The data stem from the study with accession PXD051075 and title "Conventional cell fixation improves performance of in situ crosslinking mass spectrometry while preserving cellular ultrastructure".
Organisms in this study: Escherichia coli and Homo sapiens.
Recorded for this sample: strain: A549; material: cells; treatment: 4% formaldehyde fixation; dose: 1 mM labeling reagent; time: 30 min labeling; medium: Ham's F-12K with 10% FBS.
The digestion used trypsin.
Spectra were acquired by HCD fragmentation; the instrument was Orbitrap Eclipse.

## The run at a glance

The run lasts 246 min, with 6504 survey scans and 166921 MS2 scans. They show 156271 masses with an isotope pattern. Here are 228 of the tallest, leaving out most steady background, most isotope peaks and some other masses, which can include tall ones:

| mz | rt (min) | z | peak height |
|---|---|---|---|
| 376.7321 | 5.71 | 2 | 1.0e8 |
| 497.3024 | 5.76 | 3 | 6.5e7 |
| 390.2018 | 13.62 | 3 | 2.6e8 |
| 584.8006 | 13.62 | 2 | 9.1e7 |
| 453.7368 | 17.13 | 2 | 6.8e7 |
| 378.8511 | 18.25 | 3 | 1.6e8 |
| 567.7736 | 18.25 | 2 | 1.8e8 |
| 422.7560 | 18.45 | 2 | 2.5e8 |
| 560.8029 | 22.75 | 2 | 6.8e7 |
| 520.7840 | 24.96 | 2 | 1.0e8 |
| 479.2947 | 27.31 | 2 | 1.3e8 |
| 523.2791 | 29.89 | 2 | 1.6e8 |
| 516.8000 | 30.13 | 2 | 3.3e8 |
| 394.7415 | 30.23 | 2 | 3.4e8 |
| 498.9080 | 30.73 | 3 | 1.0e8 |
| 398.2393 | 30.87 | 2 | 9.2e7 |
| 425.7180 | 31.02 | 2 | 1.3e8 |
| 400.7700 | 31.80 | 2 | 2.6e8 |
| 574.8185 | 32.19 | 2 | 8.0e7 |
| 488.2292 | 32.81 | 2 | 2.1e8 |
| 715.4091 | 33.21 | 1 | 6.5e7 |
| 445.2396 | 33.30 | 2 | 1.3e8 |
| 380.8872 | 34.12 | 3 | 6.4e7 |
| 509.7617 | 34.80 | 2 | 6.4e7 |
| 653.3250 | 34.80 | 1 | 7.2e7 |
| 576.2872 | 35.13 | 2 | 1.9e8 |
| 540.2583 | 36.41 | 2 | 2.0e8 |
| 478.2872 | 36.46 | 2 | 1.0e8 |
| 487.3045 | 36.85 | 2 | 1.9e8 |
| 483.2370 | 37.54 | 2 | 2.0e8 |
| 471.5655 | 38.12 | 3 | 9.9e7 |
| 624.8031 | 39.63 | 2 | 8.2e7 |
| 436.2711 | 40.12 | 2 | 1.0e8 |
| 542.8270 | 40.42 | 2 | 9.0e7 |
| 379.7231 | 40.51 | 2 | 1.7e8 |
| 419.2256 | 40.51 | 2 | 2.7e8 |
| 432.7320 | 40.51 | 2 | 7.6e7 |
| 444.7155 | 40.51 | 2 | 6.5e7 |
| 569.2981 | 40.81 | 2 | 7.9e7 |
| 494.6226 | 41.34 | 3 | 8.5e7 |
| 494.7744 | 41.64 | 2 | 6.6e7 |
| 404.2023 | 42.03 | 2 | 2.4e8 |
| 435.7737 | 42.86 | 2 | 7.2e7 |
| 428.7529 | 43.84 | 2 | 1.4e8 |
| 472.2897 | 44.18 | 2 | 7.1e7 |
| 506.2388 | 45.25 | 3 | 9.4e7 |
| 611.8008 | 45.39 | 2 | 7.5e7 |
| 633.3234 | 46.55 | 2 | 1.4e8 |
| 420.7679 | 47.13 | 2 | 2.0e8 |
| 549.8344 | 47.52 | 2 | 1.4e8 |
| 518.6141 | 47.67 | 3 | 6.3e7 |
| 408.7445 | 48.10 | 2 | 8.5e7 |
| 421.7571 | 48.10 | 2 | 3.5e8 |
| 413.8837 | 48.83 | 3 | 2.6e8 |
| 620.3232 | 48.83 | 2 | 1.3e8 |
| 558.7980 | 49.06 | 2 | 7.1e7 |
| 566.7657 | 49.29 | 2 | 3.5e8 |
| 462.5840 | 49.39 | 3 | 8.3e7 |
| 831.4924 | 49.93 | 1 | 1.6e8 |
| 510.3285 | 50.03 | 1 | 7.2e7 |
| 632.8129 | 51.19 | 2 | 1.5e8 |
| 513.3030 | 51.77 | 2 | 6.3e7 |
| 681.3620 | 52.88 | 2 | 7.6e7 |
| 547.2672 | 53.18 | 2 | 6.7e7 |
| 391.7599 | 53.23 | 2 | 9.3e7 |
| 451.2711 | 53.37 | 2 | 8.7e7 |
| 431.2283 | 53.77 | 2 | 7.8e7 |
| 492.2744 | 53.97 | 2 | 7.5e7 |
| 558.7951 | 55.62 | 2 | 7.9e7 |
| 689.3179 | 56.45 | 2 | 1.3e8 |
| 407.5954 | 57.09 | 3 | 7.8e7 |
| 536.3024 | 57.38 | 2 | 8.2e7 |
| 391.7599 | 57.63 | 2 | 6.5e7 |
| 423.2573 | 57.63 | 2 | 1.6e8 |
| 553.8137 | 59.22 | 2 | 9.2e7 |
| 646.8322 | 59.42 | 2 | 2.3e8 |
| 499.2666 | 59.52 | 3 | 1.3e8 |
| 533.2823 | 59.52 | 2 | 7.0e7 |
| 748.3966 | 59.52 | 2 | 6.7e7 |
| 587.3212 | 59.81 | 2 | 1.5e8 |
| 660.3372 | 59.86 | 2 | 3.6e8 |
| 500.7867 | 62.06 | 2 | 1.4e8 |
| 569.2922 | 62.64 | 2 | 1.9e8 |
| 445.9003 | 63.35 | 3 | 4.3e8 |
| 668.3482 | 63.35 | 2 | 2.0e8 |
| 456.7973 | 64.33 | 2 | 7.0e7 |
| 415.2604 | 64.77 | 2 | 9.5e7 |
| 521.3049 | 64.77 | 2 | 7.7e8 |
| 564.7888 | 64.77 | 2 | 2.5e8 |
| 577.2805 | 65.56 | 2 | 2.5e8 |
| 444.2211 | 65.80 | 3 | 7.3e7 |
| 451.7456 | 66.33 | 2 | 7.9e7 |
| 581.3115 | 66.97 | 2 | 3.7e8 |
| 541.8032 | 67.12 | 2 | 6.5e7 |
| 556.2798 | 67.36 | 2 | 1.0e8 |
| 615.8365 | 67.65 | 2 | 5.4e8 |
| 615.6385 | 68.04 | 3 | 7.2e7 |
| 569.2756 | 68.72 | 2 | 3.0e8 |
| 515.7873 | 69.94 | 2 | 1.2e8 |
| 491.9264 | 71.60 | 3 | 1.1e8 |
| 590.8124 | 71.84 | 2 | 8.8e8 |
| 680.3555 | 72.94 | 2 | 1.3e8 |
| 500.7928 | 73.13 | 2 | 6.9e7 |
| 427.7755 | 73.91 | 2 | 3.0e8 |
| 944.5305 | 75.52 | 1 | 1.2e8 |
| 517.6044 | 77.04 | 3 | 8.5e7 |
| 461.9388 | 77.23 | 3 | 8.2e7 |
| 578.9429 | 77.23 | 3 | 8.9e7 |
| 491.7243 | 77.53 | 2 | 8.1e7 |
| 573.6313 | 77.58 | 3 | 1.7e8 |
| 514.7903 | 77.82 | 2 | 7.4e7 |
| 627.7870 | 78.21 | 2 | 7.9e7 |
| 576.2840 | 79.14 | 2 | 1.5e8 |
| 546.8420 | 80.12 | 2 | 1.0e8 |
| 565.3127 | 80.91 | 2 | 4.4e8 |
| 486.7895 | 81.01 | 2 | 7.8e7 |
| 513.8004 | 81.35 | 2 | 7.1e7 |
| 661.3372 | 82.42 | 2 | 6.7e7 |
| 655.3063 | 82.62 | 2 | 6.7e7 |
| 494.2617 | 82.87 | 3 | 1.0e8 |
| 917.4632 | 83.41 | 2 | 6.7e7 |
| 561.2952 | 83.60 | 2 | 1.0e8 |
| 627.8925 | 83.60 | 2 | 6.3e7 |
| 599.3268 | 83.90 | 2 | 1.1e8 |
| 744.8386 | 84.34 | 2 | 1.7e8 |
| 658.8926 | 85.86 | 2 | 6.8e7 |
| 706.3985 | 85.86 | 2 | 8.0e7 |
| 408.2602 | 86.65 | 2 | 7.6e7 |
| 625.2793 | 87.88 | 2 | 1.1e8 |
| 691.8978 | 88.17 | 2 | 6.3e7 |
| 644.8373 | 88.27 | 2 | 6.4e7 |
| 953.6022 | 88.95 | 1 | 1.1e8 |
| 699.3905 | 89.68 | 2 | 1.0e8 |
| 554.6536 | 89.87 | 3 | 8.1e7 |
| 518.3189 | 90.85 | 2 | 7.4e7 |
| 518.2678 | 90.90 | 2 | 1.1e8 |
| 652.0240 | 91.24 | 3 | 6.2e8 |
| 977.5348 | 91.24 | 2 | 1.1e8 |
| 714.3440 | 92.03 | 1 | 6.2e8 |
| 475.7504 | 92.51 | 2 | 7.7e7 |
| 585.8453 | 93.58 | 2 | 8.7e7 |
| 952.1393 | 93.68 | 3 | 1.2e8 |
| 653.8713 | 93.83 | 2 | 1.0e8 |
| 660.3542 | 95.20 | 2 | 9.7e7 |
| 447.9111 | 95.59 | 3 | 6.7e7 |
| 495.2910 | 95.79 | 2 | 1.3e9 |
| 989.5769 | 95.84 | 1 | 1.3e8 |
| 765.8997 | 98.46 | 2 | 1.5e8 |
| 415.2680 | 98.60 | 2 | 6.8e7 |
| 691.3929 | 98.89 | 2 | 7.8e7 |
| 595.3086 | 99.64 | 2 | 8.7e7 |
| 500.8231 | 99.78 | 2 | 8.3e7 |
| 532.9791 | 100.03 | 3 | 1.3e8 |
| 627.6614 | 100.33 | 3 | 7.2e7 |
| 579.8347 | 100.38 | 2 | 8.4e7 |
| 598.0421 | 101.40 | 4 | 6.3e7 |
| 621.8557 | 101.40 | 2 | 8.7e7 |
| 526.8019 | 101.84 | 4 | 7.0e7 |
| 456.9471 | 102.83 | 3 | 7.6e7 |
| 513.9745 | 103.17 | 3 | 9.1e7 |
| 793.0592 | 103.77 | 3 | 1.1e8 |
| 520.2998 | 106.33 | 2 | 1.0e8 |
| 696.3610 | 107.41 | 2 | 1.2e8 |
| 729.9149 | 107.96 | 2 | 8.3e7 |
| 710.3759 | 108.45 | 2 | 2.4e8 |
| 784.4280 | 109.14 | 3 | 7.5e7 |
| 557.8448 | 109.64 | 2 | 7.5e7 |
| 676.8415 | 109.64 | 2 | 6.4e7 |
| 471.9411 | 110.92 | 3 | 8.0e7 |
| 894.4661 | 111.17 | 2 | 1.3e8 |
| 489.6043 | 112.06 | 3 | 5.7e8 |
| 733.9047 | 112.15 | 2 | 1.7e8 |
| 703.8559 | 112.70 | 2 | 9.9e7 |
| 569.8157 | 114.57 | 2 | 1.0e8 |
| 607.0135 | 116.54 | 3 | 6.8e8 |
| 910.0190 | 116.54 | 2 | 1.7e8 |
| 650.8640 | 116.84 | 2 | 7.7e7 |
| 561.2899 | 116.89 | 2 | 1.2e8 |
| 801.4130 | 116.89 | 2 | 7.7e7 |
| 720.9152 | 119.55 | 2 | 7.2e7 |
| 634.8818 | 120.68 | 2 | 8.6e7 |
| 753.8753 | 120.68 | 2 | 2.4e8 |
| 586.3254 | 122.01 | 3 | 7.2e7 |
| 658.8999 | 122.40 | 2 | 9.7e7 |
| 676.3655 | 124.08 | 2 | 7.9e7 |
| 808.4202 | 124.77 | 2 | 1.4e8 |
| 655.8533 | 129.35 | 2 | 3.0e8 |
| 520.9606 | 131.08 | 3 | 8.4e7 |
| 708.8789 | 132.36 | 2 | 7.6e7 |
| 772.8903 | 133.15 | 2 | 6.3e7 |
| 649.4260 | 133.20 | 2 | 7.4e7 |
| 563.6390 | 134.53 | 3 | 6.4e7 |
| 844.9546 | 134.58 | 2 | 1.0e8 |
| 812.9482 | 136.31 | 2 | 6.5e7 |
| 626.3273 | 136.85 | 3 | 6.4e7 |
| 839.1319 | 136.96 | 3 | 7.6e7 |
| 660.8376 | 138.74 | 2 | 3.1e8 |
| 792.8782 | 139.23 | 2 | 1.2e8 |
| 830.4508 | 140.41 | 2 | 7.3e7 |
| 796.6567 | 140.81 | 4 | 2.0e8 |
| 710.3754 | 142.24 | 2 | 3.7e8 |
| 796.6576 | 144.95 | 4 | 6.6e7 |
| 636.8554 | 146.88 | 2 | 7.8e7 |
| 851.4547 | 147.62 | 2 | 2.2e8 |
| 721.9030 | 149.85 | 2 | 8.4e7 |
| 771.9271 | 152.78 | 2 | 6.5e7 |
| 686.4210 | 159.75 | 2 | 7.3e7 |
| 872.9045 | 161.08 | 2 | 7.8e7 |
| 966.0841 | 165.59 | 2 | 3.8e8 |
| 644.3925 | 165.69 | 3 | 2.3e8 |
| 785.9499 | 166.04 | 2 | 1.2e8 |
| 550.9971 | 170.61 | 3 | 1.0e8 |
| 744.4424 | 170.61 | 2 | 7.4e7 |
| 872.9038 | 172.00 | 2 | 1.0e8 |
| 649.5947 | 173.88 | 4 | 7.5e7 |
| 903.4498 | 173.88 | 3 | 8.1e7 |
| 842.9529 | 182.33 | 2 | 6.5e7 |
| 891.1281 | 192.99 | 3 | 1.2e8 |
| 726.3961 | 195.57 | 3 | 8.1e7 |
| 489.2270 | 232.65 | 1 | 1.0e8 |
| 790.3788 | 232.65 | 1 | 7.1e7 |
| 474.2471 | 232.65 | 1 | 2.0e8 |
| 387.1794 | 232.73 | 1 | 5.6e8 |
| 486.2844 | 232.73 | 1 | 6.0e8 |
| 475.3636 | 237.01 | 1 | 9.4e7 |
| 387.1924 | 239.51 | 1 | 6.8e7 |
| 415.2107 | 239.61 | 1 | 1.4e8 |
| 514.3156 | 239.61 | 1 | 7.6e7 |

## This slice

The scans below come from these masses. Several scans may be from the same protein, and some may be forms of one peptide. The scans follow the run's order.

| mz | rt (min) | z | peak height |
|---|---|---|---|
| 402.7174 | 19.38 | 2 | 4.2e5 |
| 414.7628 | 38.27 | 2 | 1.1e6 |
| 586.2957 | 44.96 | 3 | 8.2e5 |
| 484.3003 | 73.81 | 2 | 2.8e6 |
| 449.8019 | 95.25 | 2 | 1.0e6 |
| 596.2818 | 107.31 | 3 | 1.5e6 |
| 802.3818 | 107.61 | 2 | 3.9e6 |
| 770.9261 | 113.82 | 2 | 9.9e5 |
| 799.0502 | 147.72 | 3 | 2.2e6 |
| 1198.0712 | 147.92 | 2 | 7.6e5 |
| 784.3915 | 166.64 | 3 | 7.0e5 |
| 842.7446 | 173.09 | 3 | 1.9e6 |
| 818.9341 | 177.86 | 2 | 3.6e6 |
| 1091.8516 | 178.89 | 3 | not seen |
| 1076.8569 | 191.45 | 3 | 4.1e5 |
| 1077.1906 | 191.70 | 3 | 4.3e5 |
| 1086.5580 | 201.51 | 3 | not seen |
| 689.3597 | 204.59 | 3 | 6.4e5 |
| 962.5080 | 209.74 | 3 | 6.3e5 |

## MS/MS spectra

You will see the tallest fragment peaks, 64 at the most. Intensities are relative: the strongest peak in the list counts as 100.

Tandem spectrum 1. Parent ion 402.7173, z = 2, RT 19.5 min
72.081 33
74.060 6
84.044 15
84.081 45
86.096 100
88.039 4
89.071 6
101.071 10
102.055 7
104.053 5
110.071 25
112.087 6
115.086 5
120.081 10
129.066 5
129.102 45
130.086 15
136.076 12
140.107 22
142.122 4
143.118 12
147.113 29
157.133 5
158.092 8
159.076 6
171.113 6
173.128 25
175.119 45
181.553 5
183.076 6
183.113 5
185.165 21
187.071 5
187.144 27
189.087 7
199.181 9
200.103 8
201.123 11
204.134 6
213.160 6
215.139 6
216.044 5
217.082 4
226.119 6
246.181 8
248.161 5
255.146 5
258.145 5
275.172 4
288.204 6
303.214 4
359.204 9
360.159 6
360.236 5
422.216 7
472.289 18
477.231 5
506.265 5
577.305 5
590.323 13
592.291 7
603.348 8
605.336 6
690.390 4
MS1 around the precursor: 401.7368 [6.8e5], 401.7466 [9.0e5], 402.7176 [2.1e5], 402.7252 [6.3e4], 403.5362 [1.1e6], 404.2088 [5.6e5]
Identified fragments: no assignments
Call: unknown

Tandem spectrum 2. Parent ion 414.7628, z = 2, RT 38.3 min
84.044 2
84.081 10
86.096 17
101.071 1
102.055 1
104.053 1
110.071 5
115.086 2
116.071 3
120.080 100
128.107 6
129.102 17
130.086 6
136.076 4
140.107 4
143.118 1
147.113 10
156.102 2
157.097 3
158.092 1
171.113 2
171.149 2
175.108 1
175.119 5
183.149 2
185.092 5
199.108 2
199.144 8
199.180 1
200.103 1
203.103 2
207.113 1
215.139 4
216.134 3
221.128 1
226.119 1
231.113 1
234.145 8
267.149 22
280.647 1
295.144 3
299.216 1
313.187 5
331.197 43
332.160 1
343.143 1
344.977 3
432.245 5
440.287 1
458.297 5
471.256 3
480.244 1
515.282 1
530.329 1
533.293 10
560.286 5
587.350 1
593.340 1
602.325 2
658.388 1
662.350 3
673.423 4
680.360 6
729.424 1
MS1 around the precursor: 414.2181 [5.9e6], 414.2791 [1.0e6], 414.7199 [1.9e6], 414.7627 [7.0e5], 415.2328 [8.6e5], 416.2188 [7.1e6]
Identified fragments: 84.044: imm(E-H2O) | 84.081: imm(K-NH3) | 86.096: imm(L/I) | 102.055: imm(E) | 129.102: y1-H2O | 130.086: y1-NH3 | 147.113: y1 | 171.113: a2 | 199.108: b2 | 440.287: b4
Call: TPKLIEK, uncertain, 60%
Looks chimeric with: FFTTPSK (2+, m/z 414.22): 234.145: y2 | 295.144: b2 | 331.197: y3 | 432.245: y4 | 533.293: y5 | 680.360: y6

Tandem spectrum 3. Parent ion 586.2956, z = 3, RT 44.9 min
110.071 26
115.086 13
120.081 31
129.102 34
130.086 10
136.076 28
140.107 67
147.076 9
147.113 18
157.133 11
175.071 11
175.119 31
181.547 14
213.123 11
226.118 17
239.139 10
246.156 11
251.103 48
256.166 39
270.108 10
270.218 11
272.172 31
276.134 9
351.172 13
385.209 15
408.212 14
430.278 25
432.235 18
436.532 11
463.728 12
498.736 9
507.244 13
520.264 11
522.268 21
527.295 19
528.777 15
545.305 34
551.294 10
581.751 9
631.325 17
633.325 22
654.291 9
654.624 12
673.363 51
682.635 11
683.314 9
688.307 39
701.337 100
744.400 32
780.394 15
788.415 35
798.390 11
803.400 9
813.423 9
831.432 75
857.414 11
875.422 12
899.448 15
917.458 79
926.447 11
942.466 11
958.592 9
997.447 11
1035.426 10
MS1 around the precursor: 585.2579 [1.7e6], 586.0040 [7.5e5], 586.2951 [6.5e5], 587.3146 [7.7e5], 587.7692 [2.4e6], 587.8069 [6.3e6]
Identified fragments: 120.081: imm(F) | 175.119: y1 | 226.118: int. PQ | 246.156: y2 | 256.166: int. K(+56.03)A | 270.108: int. PGD | 276.134: b2 | 351.172: b6++ | 430.278: y3 | 432.235: b3 | 463.728: b8++ | 498.736: b9-NH3++ | 507.244: b9++ | 520.264: y9-NH3++ | 527.295: y4-H2O | 528.777: y9++ | 545.305: y4 | 673.363: y5 | 701.337: b6 | 744.400: y6 | 798.390: b7 | 813.423: y7-H2O | 831.432: y7 | 926.447: b8 | 942.466: y8-NH3
Call: FQRPGDPQSAQDK(+56.03)AR, probable, 90%
Protein: Splicing factor 1 (SF1, Q15637)

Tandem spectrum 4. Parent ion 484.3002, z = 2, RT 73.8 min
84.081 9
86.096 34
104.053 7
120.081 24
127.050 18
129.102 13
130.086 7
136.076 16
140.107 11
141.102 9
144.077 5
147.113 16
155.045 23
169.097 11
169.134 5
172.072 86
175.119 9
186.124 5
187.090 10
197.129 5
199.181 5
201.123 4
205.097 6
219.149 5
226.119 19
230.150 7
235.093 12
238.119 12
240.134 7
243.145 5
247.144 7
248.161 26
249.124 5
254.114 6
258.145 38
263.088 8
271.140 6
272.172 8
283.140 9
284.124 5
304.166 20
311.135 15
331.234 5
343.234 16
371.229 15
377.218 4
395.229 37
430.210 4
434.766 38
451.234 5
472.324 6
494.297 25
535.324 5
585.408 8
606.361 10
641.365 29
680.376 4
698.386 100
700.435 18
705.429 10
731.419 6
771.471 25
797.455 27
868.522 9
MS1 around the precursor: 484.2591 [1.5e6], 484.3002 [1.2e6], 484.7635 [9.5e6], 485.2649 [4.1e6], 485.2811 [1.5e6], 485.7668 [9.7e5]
Identified fragments: 86.096: imm(L/I) | 169.134: a2 | 175.119: y1 | 197.129: b2 | 434.766: y7++ | 472.324: y3 | 585.408: y4 | 700.435: y5 | 771.471: y6 | 868.522: y7
Call: VPADLLK(+56.03)R, probable, 90%
Protein: DNA-dependent protein kinase catalytic subunit (PRKDC, P78527)

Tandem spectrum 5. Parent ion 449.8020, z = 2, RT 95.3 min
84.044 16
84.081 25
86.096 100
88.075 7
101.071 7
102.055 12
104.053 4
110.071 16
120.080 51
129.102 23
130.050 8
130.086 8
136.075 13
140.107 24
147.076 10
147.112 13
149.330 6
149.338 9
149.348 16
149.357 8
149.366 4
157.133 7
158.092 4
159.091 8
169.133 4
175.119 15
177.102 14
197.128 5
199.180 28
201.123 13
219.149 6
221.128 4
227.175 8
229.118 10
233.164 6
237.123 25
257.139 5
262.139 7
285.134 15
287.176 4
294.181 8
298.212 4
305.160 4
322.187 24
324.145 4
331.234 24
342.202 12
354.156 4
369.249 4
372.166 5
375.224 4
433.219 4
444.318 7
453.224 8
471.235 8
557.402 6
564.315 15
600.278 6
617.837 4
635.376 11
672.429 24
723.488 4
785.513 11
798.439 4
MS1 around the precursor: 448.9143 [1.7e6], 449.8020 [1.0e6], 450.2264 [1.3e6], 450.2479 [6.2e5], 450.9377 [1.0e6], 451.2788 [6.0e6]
Identified fragments: 84.081: imm(K-NH3) | 86.096: imm(L/I) | 129.102: y1-H2O | 130.086: y1-NH3 | 147.112: y1 | 199.180: a2 | 227.175: b2 | 331.234: y2 | 342.202: b3 | 444.318: y3 | 557.402: y4 | 672.429: y5 | 785.513: y6
Call: ILDLIK(+56.03)K, probable, 90%
Protein: Probable ATP-dependent RNA helicase DDX6 (DDX6, P26196) (or a close relative)

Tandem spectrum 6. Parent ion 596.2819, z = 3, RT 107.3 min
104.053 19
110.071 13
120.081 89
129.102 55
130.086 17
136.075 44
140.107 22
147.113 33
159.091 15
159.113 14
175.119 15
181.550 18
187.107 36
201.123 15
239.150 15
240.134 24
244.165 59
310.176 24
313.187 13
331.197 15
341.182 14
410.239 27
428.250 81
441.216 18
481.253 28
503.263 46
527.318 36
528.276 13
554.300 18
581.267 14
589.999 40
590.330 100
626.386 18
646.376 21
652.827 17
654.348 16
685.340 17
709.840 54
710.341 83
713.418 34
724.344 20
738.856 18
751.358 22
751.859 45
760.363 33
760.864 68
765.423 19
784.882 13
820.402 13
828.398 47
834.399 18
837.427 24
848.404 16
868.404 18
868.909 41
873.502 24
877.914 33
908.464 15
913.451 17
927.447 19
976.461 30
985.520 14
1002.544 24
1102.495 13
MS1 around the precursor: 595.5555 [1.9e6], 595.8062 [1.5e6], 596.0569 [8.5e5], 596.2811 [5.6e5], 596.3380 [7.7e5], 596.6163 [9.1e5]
Identified fragments: 104.053: imm(M) | 110.071: imm(H) | 129.102: y1-H2O | 130.086: y1-NH3 | 136.075: imm(Y) | 147.113: y1 | 310.176: y2 | 441.216: y3 | 554.300: y4 | 685.340: y5 | 784.882: y13++ | 828.398: y14++ | 848.404: y6 | 868.404: b8 | 976.461: y8 | 1102.495: b10
Call: MSGK(+56.03)HDVGAYMLMYK, probable, 85%
Protein: DNA-dependent protein kinase catalytic subunit (PRKDC, P78527)

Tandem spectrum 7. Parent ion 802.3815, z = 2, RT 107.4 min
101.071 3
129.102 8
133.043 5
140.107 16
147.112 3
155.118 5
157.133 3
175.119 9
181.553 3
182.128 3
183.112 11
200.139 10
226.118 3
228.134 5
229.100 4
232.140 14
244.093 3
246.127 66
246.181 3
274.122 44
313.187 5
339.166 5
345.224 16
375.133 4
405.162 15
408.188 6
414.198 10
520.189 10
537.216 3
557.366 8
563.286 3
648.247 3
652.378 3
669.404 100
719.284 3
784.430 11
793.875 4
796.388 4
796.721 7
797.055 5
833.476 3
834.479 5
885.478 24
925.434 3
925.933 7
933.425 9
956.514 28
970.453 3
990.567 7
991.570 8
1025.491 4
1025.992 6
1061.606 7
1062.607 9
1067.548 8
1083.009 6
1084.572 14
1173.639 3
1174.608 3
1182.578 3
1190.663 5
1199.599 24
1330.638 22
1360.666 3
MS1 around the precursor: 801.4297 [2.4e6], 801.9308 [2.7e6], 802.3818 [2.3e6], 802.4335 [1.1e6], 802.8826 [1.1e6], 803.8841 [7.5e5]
Identified fragments: 101.071: imm(Q) | 133.043: a1 | 175.119: y1 | 200.139: int. NI-CO | 228.134: int. NI | 232.140: y2 | 244.093: int. DQ | 246.127: a2 | 274.122: b2 | 345.224: y3 | 375.133: int. MDQ | 405.162: b3 | 520.189: b4 | 648.247: b5 | 652.378: y6-NH3 | 669.404: y6 | 719.284: b6 | 784.430: y7 | 793.875: p-NH3++ | 885.478: y8 | 956.514: y9 | 1067.548: y10-NH3 | 1084.572: y10 | 1182.578: y11-NH3 | 1199.599: y11 | 1330.638: y12
Call: C(+57.02)LMDQATDPNILGR, secure, 99%
Protein: DNA-dependent protein kinase catalytic subunit (PRKDC, P78527)

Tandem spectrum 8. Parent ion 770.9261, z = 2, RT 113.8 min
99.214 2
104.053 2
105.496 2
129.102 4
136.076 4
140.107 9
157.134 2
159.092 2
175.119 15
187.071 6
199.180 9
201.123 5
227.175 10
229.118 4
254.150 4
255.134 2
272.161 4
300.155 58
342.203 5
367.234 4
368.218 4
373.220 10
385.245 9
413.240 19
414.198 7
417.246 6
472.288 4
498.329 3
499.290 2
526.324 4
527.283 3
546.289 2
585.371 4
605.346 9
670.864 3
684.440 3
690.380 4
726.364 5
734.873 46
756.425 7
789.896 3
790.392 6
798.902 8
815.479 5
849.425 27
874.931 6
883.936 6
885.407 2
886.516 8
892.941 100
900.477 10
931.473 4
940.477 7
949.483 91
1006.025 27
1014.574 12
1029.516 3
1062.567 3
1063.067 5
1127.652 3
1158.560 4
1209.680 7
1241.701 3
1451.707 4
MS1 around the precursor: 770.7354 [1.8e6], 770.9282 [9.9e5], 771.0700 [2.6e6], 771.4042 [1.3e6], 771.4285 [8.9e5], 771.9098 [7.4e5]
Identified fragments: 104.053: imm(M) | 157.134: a1 | 175.119: y1 | 272.161: a2 | 300.155: b2 | 373.220: y3 | 414.198: b3 | 472.288: y4 | 499.290: a4 | 527.283: b4 | 585.371: y5 | 684.440: y6 | 815.479: y7 | 886.516: y8 | 1014.574: y9 | 1127.652: y10 | 1241.701: y11
Call: K(+56.03)DNIQAMVIVPTR, probable, 85%
Protein: Probable ATP-dependent RNA helicase DDX6 (DDX6, P26196)

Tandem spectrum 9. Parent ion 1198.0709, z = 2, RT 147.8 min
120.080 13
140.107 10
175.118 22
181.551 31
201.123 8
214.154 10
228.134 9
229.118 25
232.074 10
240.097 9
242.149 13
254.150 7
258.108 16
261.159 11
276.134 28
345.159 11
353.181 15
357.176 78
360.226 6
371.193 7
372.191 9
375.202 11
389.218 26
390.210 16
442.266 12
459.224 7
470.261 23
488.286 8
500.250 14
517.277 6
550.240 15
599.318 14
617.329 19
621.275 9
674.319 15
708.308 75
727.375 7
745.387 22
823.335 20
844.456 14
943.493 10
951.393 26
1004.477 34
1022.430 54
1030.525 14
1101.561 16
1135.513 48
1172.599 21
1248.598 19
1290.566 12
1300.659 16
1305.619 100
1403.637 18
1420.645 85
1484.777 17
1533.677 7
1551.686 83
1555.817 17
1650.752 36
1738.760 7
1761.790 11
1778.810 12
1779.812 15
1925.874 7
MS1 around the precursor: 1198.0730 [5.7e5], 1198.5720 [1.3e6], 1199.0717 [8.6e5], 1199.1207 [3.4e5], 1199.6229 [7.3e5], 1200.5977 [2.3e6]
Identified fragments: 120.080: imm(F) | 175.118: y1 | 201.123: a2 | 214.154: int. QL-CO | 228.134: int. QV | 229.118: b2 | 232.074: int. AC(+57.02) | 240.097: int. EQ-H2O | 242.149: int. QL | 258.108: int. EQ | 261.159: int. LF | 276.134: int. FQ | 353.181: int. EQL-H2O | 357.176: b3 | 371.193: int. EQL | 375.202: int. FQV | 389.218: int. QLF | 390.210: y3 | 442.266: a4 | 470.261: b4 | 488.286: int. LFQV | 517.277: int. QLFQ | 550.240: y4 | 599.318: b5-H2O | 617.329: b5 | 621.275: y5 | 708.308: y6 | 727.375: b6-H2O | 745.387: b6 | 823.335: y7 | 844.456: b7 | 951.393: y8 | 1022.430: y9 | 1135.513: y10 | 1248.598: y11 | 1305.619: y12 | 1420.645: y13 | 1533.677: y14-H2O | 1551.686: y14 | 1650.752: y15 | 1761.790: y16-NH3 | 1778.810: y16 | 1779.812: y16 13C | 1925.874: y17
Call: VEQLFQVMN(+0.98)GILAQDSAC(+57.02)SQR, secure, 99%
Protein: DNA-dependent protein kinase catalytic subunit (PRKDC, P78527)

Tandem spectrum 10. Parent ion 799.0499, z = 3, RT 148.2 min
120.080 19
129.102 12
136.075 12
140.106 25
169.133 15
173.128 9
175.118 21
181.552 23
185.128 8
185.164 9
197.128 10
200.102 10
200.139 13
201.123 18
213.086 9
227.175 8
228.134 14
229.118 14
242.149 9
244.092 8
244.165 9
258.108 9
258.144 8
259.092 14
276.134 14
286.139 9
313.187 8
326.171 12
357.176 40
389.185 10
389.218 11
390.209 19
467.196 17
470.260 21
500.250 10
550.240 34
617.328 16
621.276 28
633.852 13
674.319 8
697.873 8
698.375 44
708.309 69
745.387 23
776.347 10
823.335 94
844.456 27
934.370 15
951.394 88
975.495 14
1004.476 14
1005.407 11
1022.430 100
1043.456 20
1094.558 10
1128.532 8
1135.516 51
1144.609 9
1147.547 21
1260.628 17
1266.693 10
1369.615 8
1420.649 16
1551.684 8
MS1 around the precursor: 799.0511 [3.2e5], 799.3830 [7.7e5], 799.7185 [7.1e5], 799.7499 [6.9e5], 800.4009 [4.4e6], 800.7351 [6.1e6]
The same neutral mass as scan 9, at another charge and at about the same time. Recurring here: scan 9's y5, y6, y7, y8, y9, y10, y13 and y14.
Identified fragments: 120.080: imm(F) | 175.118: y1 | 185.128: int. LA | 200.102: int. AQ | 200.139: int. QV-CO | 201.123: a2 | 227.175: int. IL | 228.134: int. QV | 229.118: b2 | 242.149: int. QL | 244.092: int. QD | 258.108: int. EQ | 276.134: int. FQ | 286.139: int. N(+0.98)GI | 313.187: int. LAQ | 357.176: b3 | 389.218: int. QLF | 390.209: y3 | 467.196: y8-H2O++ | 470.260: b4 | 550.240: y4 | 617.328: b5 | 621.276: y5 | 708.309: y6 | 745.387: b6 | 776.347: y14++ | 823.335: y7 | 844.456: b7 | 934.370: y8-NH3 | 951.394: y8 | 975.495: b8 | 1005.407: y9-NH3 | 1022.430: y9 | 1135.516: y10 | 1147.547: b10 | 1260.628: b11 | 1420.649: y13 | 1551.684: y14
Call: VEQLFQVMN(+0.98)GILAQDSAC(+57.02)SQR, probable, 95%
Protein: DNA-dependent protein kinase catalytic subunit (PRKDC, P78527)

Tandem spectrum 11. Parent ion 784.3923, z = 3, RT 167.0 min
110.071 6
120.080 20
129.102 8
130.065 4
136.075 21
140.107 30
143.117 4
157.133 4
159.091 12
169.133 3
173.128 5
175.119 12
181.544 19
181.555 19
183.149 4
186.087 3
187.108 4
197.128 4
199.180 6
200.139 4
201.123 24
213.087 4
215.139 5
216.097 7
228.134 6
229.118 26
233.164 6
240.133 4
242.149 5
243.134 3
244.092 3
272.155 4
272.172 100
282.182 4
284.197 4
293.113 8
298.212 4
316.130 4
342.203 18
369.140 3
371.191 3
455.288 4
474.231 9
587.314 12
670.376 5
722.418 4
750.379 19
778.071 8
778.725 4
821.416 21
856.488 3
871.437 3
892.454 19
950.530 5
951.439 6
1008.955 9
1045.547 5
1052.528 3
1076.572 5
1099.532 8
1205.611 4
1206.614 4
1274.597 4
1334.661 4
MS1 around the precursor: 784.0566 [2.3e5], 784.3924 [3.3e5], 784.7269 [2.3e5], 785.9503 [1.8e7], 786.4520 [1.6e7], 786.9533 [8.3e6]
Identified fragments: 136.075: imm(Y) | 175.119: y1 | 200.139: int. LN-CO | 201.123: a2 | 213.087: int. DP | 216.097: int. NT | 228.134: int. LN | 229.118: b2 | 272.172: y2 | 342.203: b3 | 455.288: b4 | 474.231: y4 | 587.314: y5 | 670.376: b6 | 750.379: y6 | 821.416: y7 | 892.454: y8 | 1052.528: y18-H2O++ | 1076.572: y9 | 1205.611: y10 | 1206.614: y10 13C | 1274.597: b11 | 1334.661: y11
Call: DLLLNTMSQEEK(+56.03)AAYLSDPR selected as M+1, probable, 90%
Protein: DNA-dependent protein kinase catalytic subunit (PRKDC, P78527)

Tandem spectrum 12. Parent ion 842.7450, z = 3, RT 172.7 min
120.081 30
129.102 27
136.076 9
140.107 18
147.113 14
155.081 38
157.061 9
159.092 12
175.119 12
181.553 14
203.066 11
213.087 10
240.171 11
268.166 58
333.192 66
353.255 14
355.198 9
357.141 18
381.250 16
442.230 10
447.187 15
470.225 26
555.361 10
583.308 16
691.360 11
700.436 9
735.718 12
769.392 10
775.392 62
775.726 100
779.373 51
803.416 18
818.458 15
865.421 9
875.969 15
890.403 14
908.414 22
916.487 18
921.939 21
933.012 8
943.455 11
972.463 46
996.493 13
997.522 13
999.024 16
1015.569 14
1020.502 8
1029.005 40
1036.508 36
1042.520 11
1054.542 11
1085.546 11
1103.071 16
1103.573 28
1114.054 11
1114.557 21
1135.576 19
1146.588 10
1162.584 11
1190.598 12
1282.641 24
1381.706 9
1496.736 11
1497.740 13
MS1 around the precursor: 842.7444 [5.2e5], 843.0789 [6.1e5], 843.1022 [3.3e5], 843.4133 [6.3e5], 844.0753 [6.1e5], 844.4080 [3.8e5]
Identified fragments: 120.081: imm(F) | 129.102: y1-H2O | 147.113: y1 | 155.081: int. PG | 159.092: imm(W) | 203.066: b2 | 213.087: int. DP | 268.166: int. PGL | 333.192: y2 | 355.198: int. KEP | 357.141: b4 | 381.250: int. PGLL | 442.230: a5 | 447.187: int. TMDV | 470.225: b5 | 583.308: b6 | 691.360: y11++ | 775.392: y20+++ | 775.726: y20+++ 13C | 779.373: y6 | 865.421: b16-H2O++ | 890.403: y7-H2O | 908.414: y7 | 921.939: y15++ | 972.463: y16++ | 1029.005: y17++ | 1036.508: y8 | 1085.546: y18++ | 1114.054: y19++ | 1114.557: y19++ 13C | 1135.576: y9 | 1162.584: y20++ | 1282.641: y10 | 1381.706: y11 | 1496.736: y12 | 1497.740: y12 13C
Call: SDPGLLTNTMDVFVKEPSFDWK, secure, 99%
Protein: DNA-dependent protein kinase catalytic subunit (PRKDC, P78527)

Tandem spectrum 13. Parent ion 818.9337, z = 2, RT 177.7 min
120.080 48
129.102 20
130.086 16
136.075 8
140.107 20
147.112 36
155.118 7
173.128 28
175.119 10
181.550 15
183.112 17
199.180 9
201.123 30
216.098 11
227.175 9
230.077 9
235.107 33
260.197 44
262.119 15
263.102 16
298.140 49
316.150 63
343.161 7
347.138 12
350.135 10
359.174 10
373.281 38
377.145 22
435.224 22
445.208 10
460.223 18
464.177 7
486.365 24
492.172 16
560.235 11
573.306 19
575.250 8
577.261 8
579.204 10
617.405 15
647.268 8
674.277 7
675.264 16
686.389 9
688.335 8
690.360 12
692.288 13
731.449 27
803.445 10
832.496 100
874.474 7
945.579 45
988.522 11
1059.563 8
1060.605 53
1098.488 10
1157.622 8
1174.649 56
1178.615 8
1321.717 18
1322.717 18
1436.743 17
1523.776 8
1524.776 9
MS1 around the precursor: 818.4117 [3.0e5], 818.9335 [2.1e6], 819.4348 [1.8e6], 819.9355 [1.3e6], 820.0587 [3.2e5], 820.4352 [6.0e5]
Identified fragments: 120.080: imm(F) | 129.102: y1-H2O | 130.086: y1-NH3 | 147.112: y1 | 173.128: a2 | 183.112: b2-H2O | 199.180: int. LL-CO | 201.123: b2 | 216.098: int. TN | 227.175: int. LL | 230.077: int. ND | 235.107: int. DF-CO | 260.197: y2 | 262.119: int. FN | 263.102: int. DF | 298.140: b3-H2O | 316.150: b3 | 343.161: int. NDI | 347.138: int. TNM | 350.135: int. SDF | 359.174: int. NML | 373.281: y3 | 377.145: int. DFN | 445.208: b4-H2O | 460.223: int. ITNM | 464.177: int. SDFN | 486.365: y4 | 492.172: int. DFND | 560.235: b5-NH3 | 577.261: b5 | 617.405: y5 | 674.277: b6-H2O | 675.264: b6-NH3 | 692.288: b6 | 731.449: y6 | 832.496: y7 | 945.579: y8 | 1060.605: y9 | 1157.622: y10-NH3 | 1174.649: y10 | 1321.717: y11 | 1322.717: y11 13C | 1436.743: y12 | 1523.776: y13 | 1524.776: y13 13C
Call: LSDFNDITNMLLLK, secure, 99%
Protein: DNA-dependent protein kinase catalytic subunit (PRKDC, P78527)

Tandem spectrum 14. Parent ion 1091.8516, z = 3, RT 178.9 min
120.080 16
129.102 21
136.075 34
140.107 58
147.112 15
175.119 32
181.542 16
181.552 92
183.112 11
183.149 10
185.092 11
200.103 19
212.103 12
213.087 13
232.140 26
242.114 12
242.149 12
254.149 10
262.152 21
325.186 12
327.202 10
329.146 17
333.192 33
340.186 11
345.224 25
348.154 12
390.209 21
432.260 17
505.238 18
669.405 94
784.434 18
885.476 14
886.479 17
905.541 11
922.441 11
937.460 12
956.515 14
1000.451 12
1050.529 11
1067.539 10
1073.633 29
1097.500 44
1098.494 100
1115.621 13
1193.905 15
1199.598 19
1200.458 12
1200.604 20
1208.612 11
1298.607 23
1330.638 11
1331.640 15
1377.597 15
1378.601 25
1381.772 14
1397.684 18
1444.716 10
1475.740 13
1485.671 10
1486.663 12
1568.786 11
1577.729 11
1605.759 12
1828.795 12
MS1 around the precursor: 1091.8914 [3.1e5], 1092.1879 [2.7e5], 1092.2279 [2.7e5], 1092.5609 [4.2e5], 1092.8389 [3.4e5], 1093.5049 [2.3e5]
Identified fragments: 175.119: y1 | 200.103: b2 | 232.140: y2 | 325.186: int. PNI | 329.146: b3 | 345.224: y3 | 669.405: y6 | 784.434: y7 | 885.476: y8 | 886.479: y8 13C | 956.515: y9 | 1067.539: y10-NH3 | 1199.598: y11 | 1200.604: y11 13C | 1330.638: y12 | 1331.640: y12 13C | 1485.671: b14 | 1486.663: b14 13C
Call: AQEPESGLSEETQVK(+56.03)C(+57.02)LMDQATDPNILGR selected as M+1, uncertain, 40%
Protein: DNA-dependent protein kinase catalytic subunit (PRKDC, P78527), if the peptide is right

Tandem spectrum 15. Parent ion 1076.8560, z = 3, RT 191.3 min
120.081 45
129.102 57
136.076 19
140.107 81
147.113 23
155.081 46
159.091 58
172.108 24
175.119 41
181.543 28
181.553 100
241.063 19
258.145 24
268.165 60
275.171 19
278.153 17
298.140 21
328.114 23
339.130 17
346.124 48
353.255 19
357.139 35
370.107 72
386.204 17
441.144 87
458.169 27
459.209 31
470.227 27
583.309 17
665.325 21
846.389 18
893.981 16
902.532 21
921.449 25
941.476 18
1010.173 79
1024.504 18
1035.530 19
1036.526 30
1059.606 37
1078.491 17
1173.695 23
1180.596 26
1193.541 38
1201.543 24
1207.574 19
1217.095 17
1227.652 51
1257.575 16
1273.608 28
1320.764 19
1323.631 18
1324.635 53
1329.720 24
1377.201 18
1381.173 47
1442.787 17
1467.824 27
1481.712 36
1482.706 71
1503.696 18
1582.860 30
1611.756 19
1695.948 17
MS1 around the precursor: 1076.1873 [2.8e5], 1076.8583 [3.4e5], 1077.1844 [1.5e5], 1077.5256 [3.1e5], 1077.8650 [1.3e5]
Identified fragments: 120.081: imm(F) | 129.102: y1-H2O | 147.113: y1 | 159.091: imm(W) | 258.145: y2-NH3 | 268.165: int. PGL | 275.171: y2 | 339.130: b4-H2O | 357.139: b4 | 386.204: y3-H2O | 470.227: b5 | 583.309: b6 | 665.325: y5 | 1035.530: y7 | 1207.574: y19-NH3++ | 1273.608: b22-H2O++ | 1323.631: y21++ | 1481.712: y11
Call: SDPGLLTNTMDVFVKEPSFDWK(+56.03)NFEQK, uncertain, 40%
Protein: DNA-dependent protein kinase catalytic subunit (PRKDC, P78527), if the peptide is right

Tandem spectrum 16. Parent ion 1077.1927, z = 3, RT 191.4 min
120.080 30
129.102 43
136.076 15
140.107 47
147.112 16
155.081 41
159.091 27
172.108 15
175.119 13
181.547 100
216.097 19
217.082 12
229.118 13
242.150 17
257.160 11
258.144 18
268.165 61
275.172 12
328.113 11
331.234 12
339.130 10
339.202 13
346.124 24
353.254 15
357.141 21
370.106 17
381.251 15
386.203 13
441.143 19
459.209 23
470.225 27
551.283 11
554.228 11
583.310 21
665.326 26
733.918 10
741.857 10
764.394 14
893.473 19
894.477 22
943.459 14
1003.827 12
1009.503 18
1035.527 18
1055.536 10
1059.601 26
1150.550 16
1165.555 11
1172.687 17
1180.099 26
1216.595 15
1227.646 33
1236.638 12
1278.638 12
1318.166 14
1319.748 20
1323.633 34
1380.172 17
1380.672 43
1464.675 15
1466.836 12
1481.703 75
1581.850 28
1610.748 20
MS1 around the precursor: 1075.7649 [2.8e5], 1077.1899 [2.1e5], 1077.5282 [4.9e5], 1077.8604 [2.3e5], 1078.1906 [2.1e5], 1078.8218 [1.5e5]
Identified fragments: 120.080: imm(F) | 129.102: y1-H2O | 147.112: y1 | 159.091: imm(W) | 257.160: y2-H2O | 258.144: y2-NH3 | 268.165: int. PGL | 275.172: y2 | 339.130: b4-H2O | 357.141: b4 | 381.251: int. PGLL | 386.203: y3-H2O | 470.225: b5 | 551.283: y4 | 583.310: b6 | 665.326: y5 | 1009.503: y25+++ | 1035.527: y7 | 1150.550: y8 | 1165.555: y18++ | 1323.633: y21++ | 1380.172: y22++ | 1380.672: y22++ 13C | 1464.675: y11-NH3 | 1481.703: y11 | 1610.748: y12
Call: SDPGLLTNTMDVFVKEPSFDWK(+56.03)NFEQK selected as M+1, uncertain, 40%
Protein: DNA-dependent protein kinase catalytic subunit (PRKDC, P78527), if the peptide is right

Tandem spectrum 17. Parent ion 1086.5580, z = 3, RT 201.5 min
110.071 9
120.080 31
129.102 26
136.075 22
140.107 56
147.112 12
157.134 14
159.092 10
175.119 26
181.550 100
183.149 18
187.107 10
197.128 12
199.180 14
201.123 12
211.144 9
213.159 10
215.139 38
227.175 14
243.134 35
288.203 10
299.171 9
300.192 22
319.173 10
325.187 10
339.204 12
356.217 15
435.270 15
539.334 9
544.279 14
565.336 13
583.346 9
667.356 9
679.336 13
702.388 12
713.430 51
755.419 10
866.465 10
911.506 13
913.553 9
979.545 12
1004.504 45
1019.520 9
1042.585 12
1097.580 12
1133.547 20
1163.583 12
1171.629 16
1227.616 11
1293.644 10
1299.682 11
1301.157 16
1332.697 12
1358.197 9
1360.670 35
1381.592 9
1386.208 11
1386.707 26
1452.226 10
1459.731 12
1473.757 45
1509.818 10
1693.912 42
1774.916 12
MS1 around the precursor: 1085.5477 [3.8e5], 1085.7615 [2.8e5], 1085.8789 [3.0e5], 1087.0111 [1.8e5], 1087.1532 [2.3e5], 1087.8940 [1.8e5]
Identified fragments: 120.080: imm(F) | 159.092: imm(W) | 175.119: y1 | 215.139: a2 | 243.134: b2 | 319.173: y3 | 339.204: int. PIQ | 356.217: b3 | 544.279: b5 | 713.430: y7 | 755.419: y14++ | 911.506: y17++ | 913.553: y9 | 1042.585: y10 | 1097.580: y20++ | 1171.629: y11 | 1227.616: y22++ | 1299.682: y12 | 1301.157: y23++ | 1386.208: y25++ | 1386.707: y25++ 13C | 1509.818: y14 | 1693.912: y16
Call: ELLMGIFEMGWEKPSPIQEESIPIALSGR, secure, 98%
Protein: Probable ATP-dependent RNA helicase DDX6 (DDX6, P26196)

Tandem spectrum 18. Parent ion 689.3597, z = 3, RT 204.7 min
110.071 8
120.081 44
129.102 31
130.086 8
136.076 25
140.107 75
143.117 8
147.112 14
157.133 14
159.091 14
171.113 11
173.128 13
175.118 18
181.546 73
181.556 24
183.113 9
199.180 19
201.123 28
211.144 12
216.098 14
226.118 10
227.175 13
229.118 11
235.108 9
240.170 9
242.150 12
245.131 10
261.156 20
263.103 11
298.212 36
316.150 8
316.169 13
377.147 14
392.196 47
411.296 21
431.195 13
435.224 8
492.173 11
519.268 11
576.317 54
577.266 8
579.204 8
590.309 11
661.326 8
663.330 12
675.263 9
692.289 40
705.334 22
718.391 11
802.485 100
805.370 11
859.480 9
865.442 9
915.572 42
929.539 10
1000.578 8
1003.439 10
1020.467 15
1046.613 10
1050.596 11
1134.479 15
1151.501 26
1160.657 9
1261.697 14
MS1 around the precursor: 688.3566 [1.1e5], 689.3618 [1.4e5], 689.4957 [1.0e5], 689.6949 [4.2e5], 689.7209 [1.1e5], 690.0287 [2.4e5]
Relative to scan 13, this peptide measures about 429.20 Da heavier. Recurring here: scan 13's b2, b3, b5, b6 and y1. Shifted by that mass: that scan's y3 to 802.485 (y6 here), y4 to 915.572 (y7 here), y5 to 1046.613 (y8 here), y6 to 1160.657 (y9 here), y7 to 1261.697 (y10 here).
Identified fragments: 120.081: imm(F) | 129.102: y1-H2O | 130.086: y1-NH3 | 147.112: y1 | 173.128: a2 | 183.113: b2-H2O | 199.180: int. LL-CO | 201.123: b2 | 216.098: int. TN | 227.175: int. LL | 229.118: int. DI | 235.108: int. DF-CO | 245.131: int. ML | 261.156: y2 | 263.103: int. DF | 298.212: int. LK(+56.03) | 316.150: b3 | 316.169: int. K(+56.03)M | 377.147: int. DFN | 392.196: y3 | 411.296: int. LLK(+56.03) | 492.173: int. DFND | 576.317: y4 | 577.266: b5 | 675.263: b6-NH3 | 692.289: b6 | 802.485: y6 | 805.370: b7 | 915.572: y7 | 1003.439: b9-NH3 | 1020.467: b9 | 1046.613: y8 | 1134.479: b10-NH3 | 1151.501: b10 | 1160.657: y9 | 1261.697: y10
Call: LSDFNDITNMLLLK(+56.03)MNK, probable, 90%
Protein: DNA-dependent protein kinase catalytic subunit (PRKDC, P78527)

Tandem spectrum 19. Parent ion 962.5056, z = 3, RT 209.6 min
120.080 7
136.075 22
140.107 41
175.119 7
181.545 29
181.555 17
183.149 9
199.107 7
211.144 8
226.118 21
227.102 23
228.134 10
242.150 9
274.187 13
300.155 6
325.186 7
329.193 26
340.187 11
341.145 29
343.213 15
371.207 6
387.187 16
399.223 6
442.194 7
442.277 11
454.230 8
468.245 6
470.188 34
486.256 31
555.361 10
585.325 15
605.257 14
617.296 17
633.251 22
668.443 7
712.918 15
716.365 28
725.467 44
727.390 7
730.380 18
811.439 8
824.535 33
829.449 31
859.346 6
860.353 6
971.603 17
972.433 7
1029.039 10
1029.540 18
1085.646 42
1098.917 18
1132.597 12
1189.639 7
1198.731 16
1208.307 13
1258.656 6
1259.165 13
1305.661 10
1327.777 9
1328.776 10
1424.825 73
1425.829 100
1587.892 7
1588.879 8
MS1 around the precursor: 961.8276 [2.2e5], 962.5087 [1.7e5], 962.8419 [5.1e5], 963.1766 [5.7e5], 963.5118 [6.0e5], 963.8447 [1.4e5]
Identified fragments: 120.080: imm(F) | 136.075: imm(Y) | 175.119: y1 | 183.149: int. IP-CO | 199.107: int. PE-CO | 211.144: int. IP | 226.118: int. PQ | 227.102: int. PE | 228.134: int. IN | 300.155: int. DK(+56.03) | 329.193: y3 | 340.187: int. PEI | 341.145: int. PQD | 387.187: int. SDK(+56.03) | 399.223: int. DK(+56.03)V | 442.277: y4 | 454.230: int. IPQD | 468.245: b4-H2O | 470.188: int. PQDE | 486.256: b4 | 555.361: y5 | 585.325: b5 | 633.251: int. PQDEY | 668.443: y6 | 712.918: y13++ | 716.365: b6 | 725.467: y7 | 811.439: b7-H2O | 824.535: y8 | 829.449: b7 | 971.603: y9 | 1029.039: y18++ | 1029.540: y18++ 13C | 1085.646: y10 | 1198.731: y11 | 1327.777: y12 | 1328.776: y12 13C | 1424.825: y13 | 1425.829: y13 13C | 1587.892: y14
Call: VSDK(+56.03)VMIPQDEYPEINFVGLLIGPR, probable, 90%
Protein: Splicing factor 1 (SF1, Q15637)

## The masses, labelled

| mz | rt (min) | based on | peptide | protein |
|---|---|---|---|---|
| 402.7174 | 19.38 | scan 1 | unknown | - |
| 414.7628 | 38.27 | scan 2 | TPKLIEK (uncertain) | - |
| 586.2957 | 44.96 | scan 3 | FQRPGDPQSAQDK(+56.03)AR | SF1 |
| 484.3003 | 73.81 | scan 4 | VPADLLK(+56.03)R | PRKDC |
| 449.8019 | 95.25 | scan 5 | ILDLIK(+56.03)K | DDX6 (or a close relative) |
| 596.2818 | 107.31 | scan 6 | MSGK(+56.03)HDVGAYMLMYK | PRKDC |
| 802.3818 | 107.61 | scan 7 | C(+57.02)LMDQATDPNILGR | PRKDC |
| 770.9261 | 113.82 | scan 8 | K(+56.03)DNIQAMVIVPTR | DDX6 |
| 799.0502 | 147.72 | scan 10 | VEQLFQVMN(+0.98)GILAQDSAC(+57.02)SQR | PRKDC |
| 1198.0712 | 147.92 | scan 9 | VEQLFQVMN(+0.98)GILAQDSAC(+57.02)SQR | PRKDC |
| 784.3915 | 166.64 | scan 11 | DLLLNTMSQEEK(+56.03)AAYLSDPR selected as M+1 | PRKDC |
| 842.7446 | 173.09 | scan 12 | SDPGLLTNTMDVFVKEPSFDWK | PRKDC |
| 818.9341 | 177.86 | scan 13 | LSDFNDITNMLLLK | PRKDC |
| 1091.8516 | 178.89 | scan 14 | AQEPESGLSEETQVK(+56.03)C(+57.02)LMDQATDPNILGR selected as M+1 (only a guess) | PRKDC, if the peptide is right |
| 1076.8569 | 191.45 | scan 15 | SDPGLLTNTMDVFVKEPSFDWK(+56.03)NFEQK (only a guess) | PRKDC, if the peptide is right |
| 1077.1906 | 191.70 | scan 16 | SDPGLLTNTMDVFVKEPSFDWK(+56.03)NFEQK selected as M+1 (only a guess) | PRKDC, if the peptide is right |
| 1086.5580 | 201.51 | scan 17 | ELLMGIFEMGWEKPSPIQEESIPIALSGR | DDX6 |
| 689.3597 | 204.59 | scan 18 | LSDFNDITNMLLLK(+56.03)MNK | PRKDC |
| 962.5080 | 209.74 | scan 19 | VSDK(+56.03)VMIPQDEYPEINFVGLLIGPR | SF1 |

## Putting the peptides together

- Scans 3 and 19: 2 peptides of Splicing factor 1 (SF1, Q15637). These scans cover residues 136-160 and 294-308 of its 639 residues.
- Scans 4, 6, 7, 9, 10, 11, 12, 13 and 18: 8 peptides of DNA-dependent protein kinase catalytic subunit (PRKDC, P78527). These scans cover residues 3656-3672, 3764-3784, 3814-3833, 3846-3860, 3878-3885, 3993-4014 and 4106-4119 of its 4128 residues. Scans 14, 15 and 16 may belong here too.
- Scans 5, 8 and 17: 3 peptides of Probable ATP-dependent RNA helicase DDX6 (DDX6, P26196). These scans cover residues 106-134, 162-174 and 226-232 of its 483 residues. 1 of the peptides could also come from a close relative.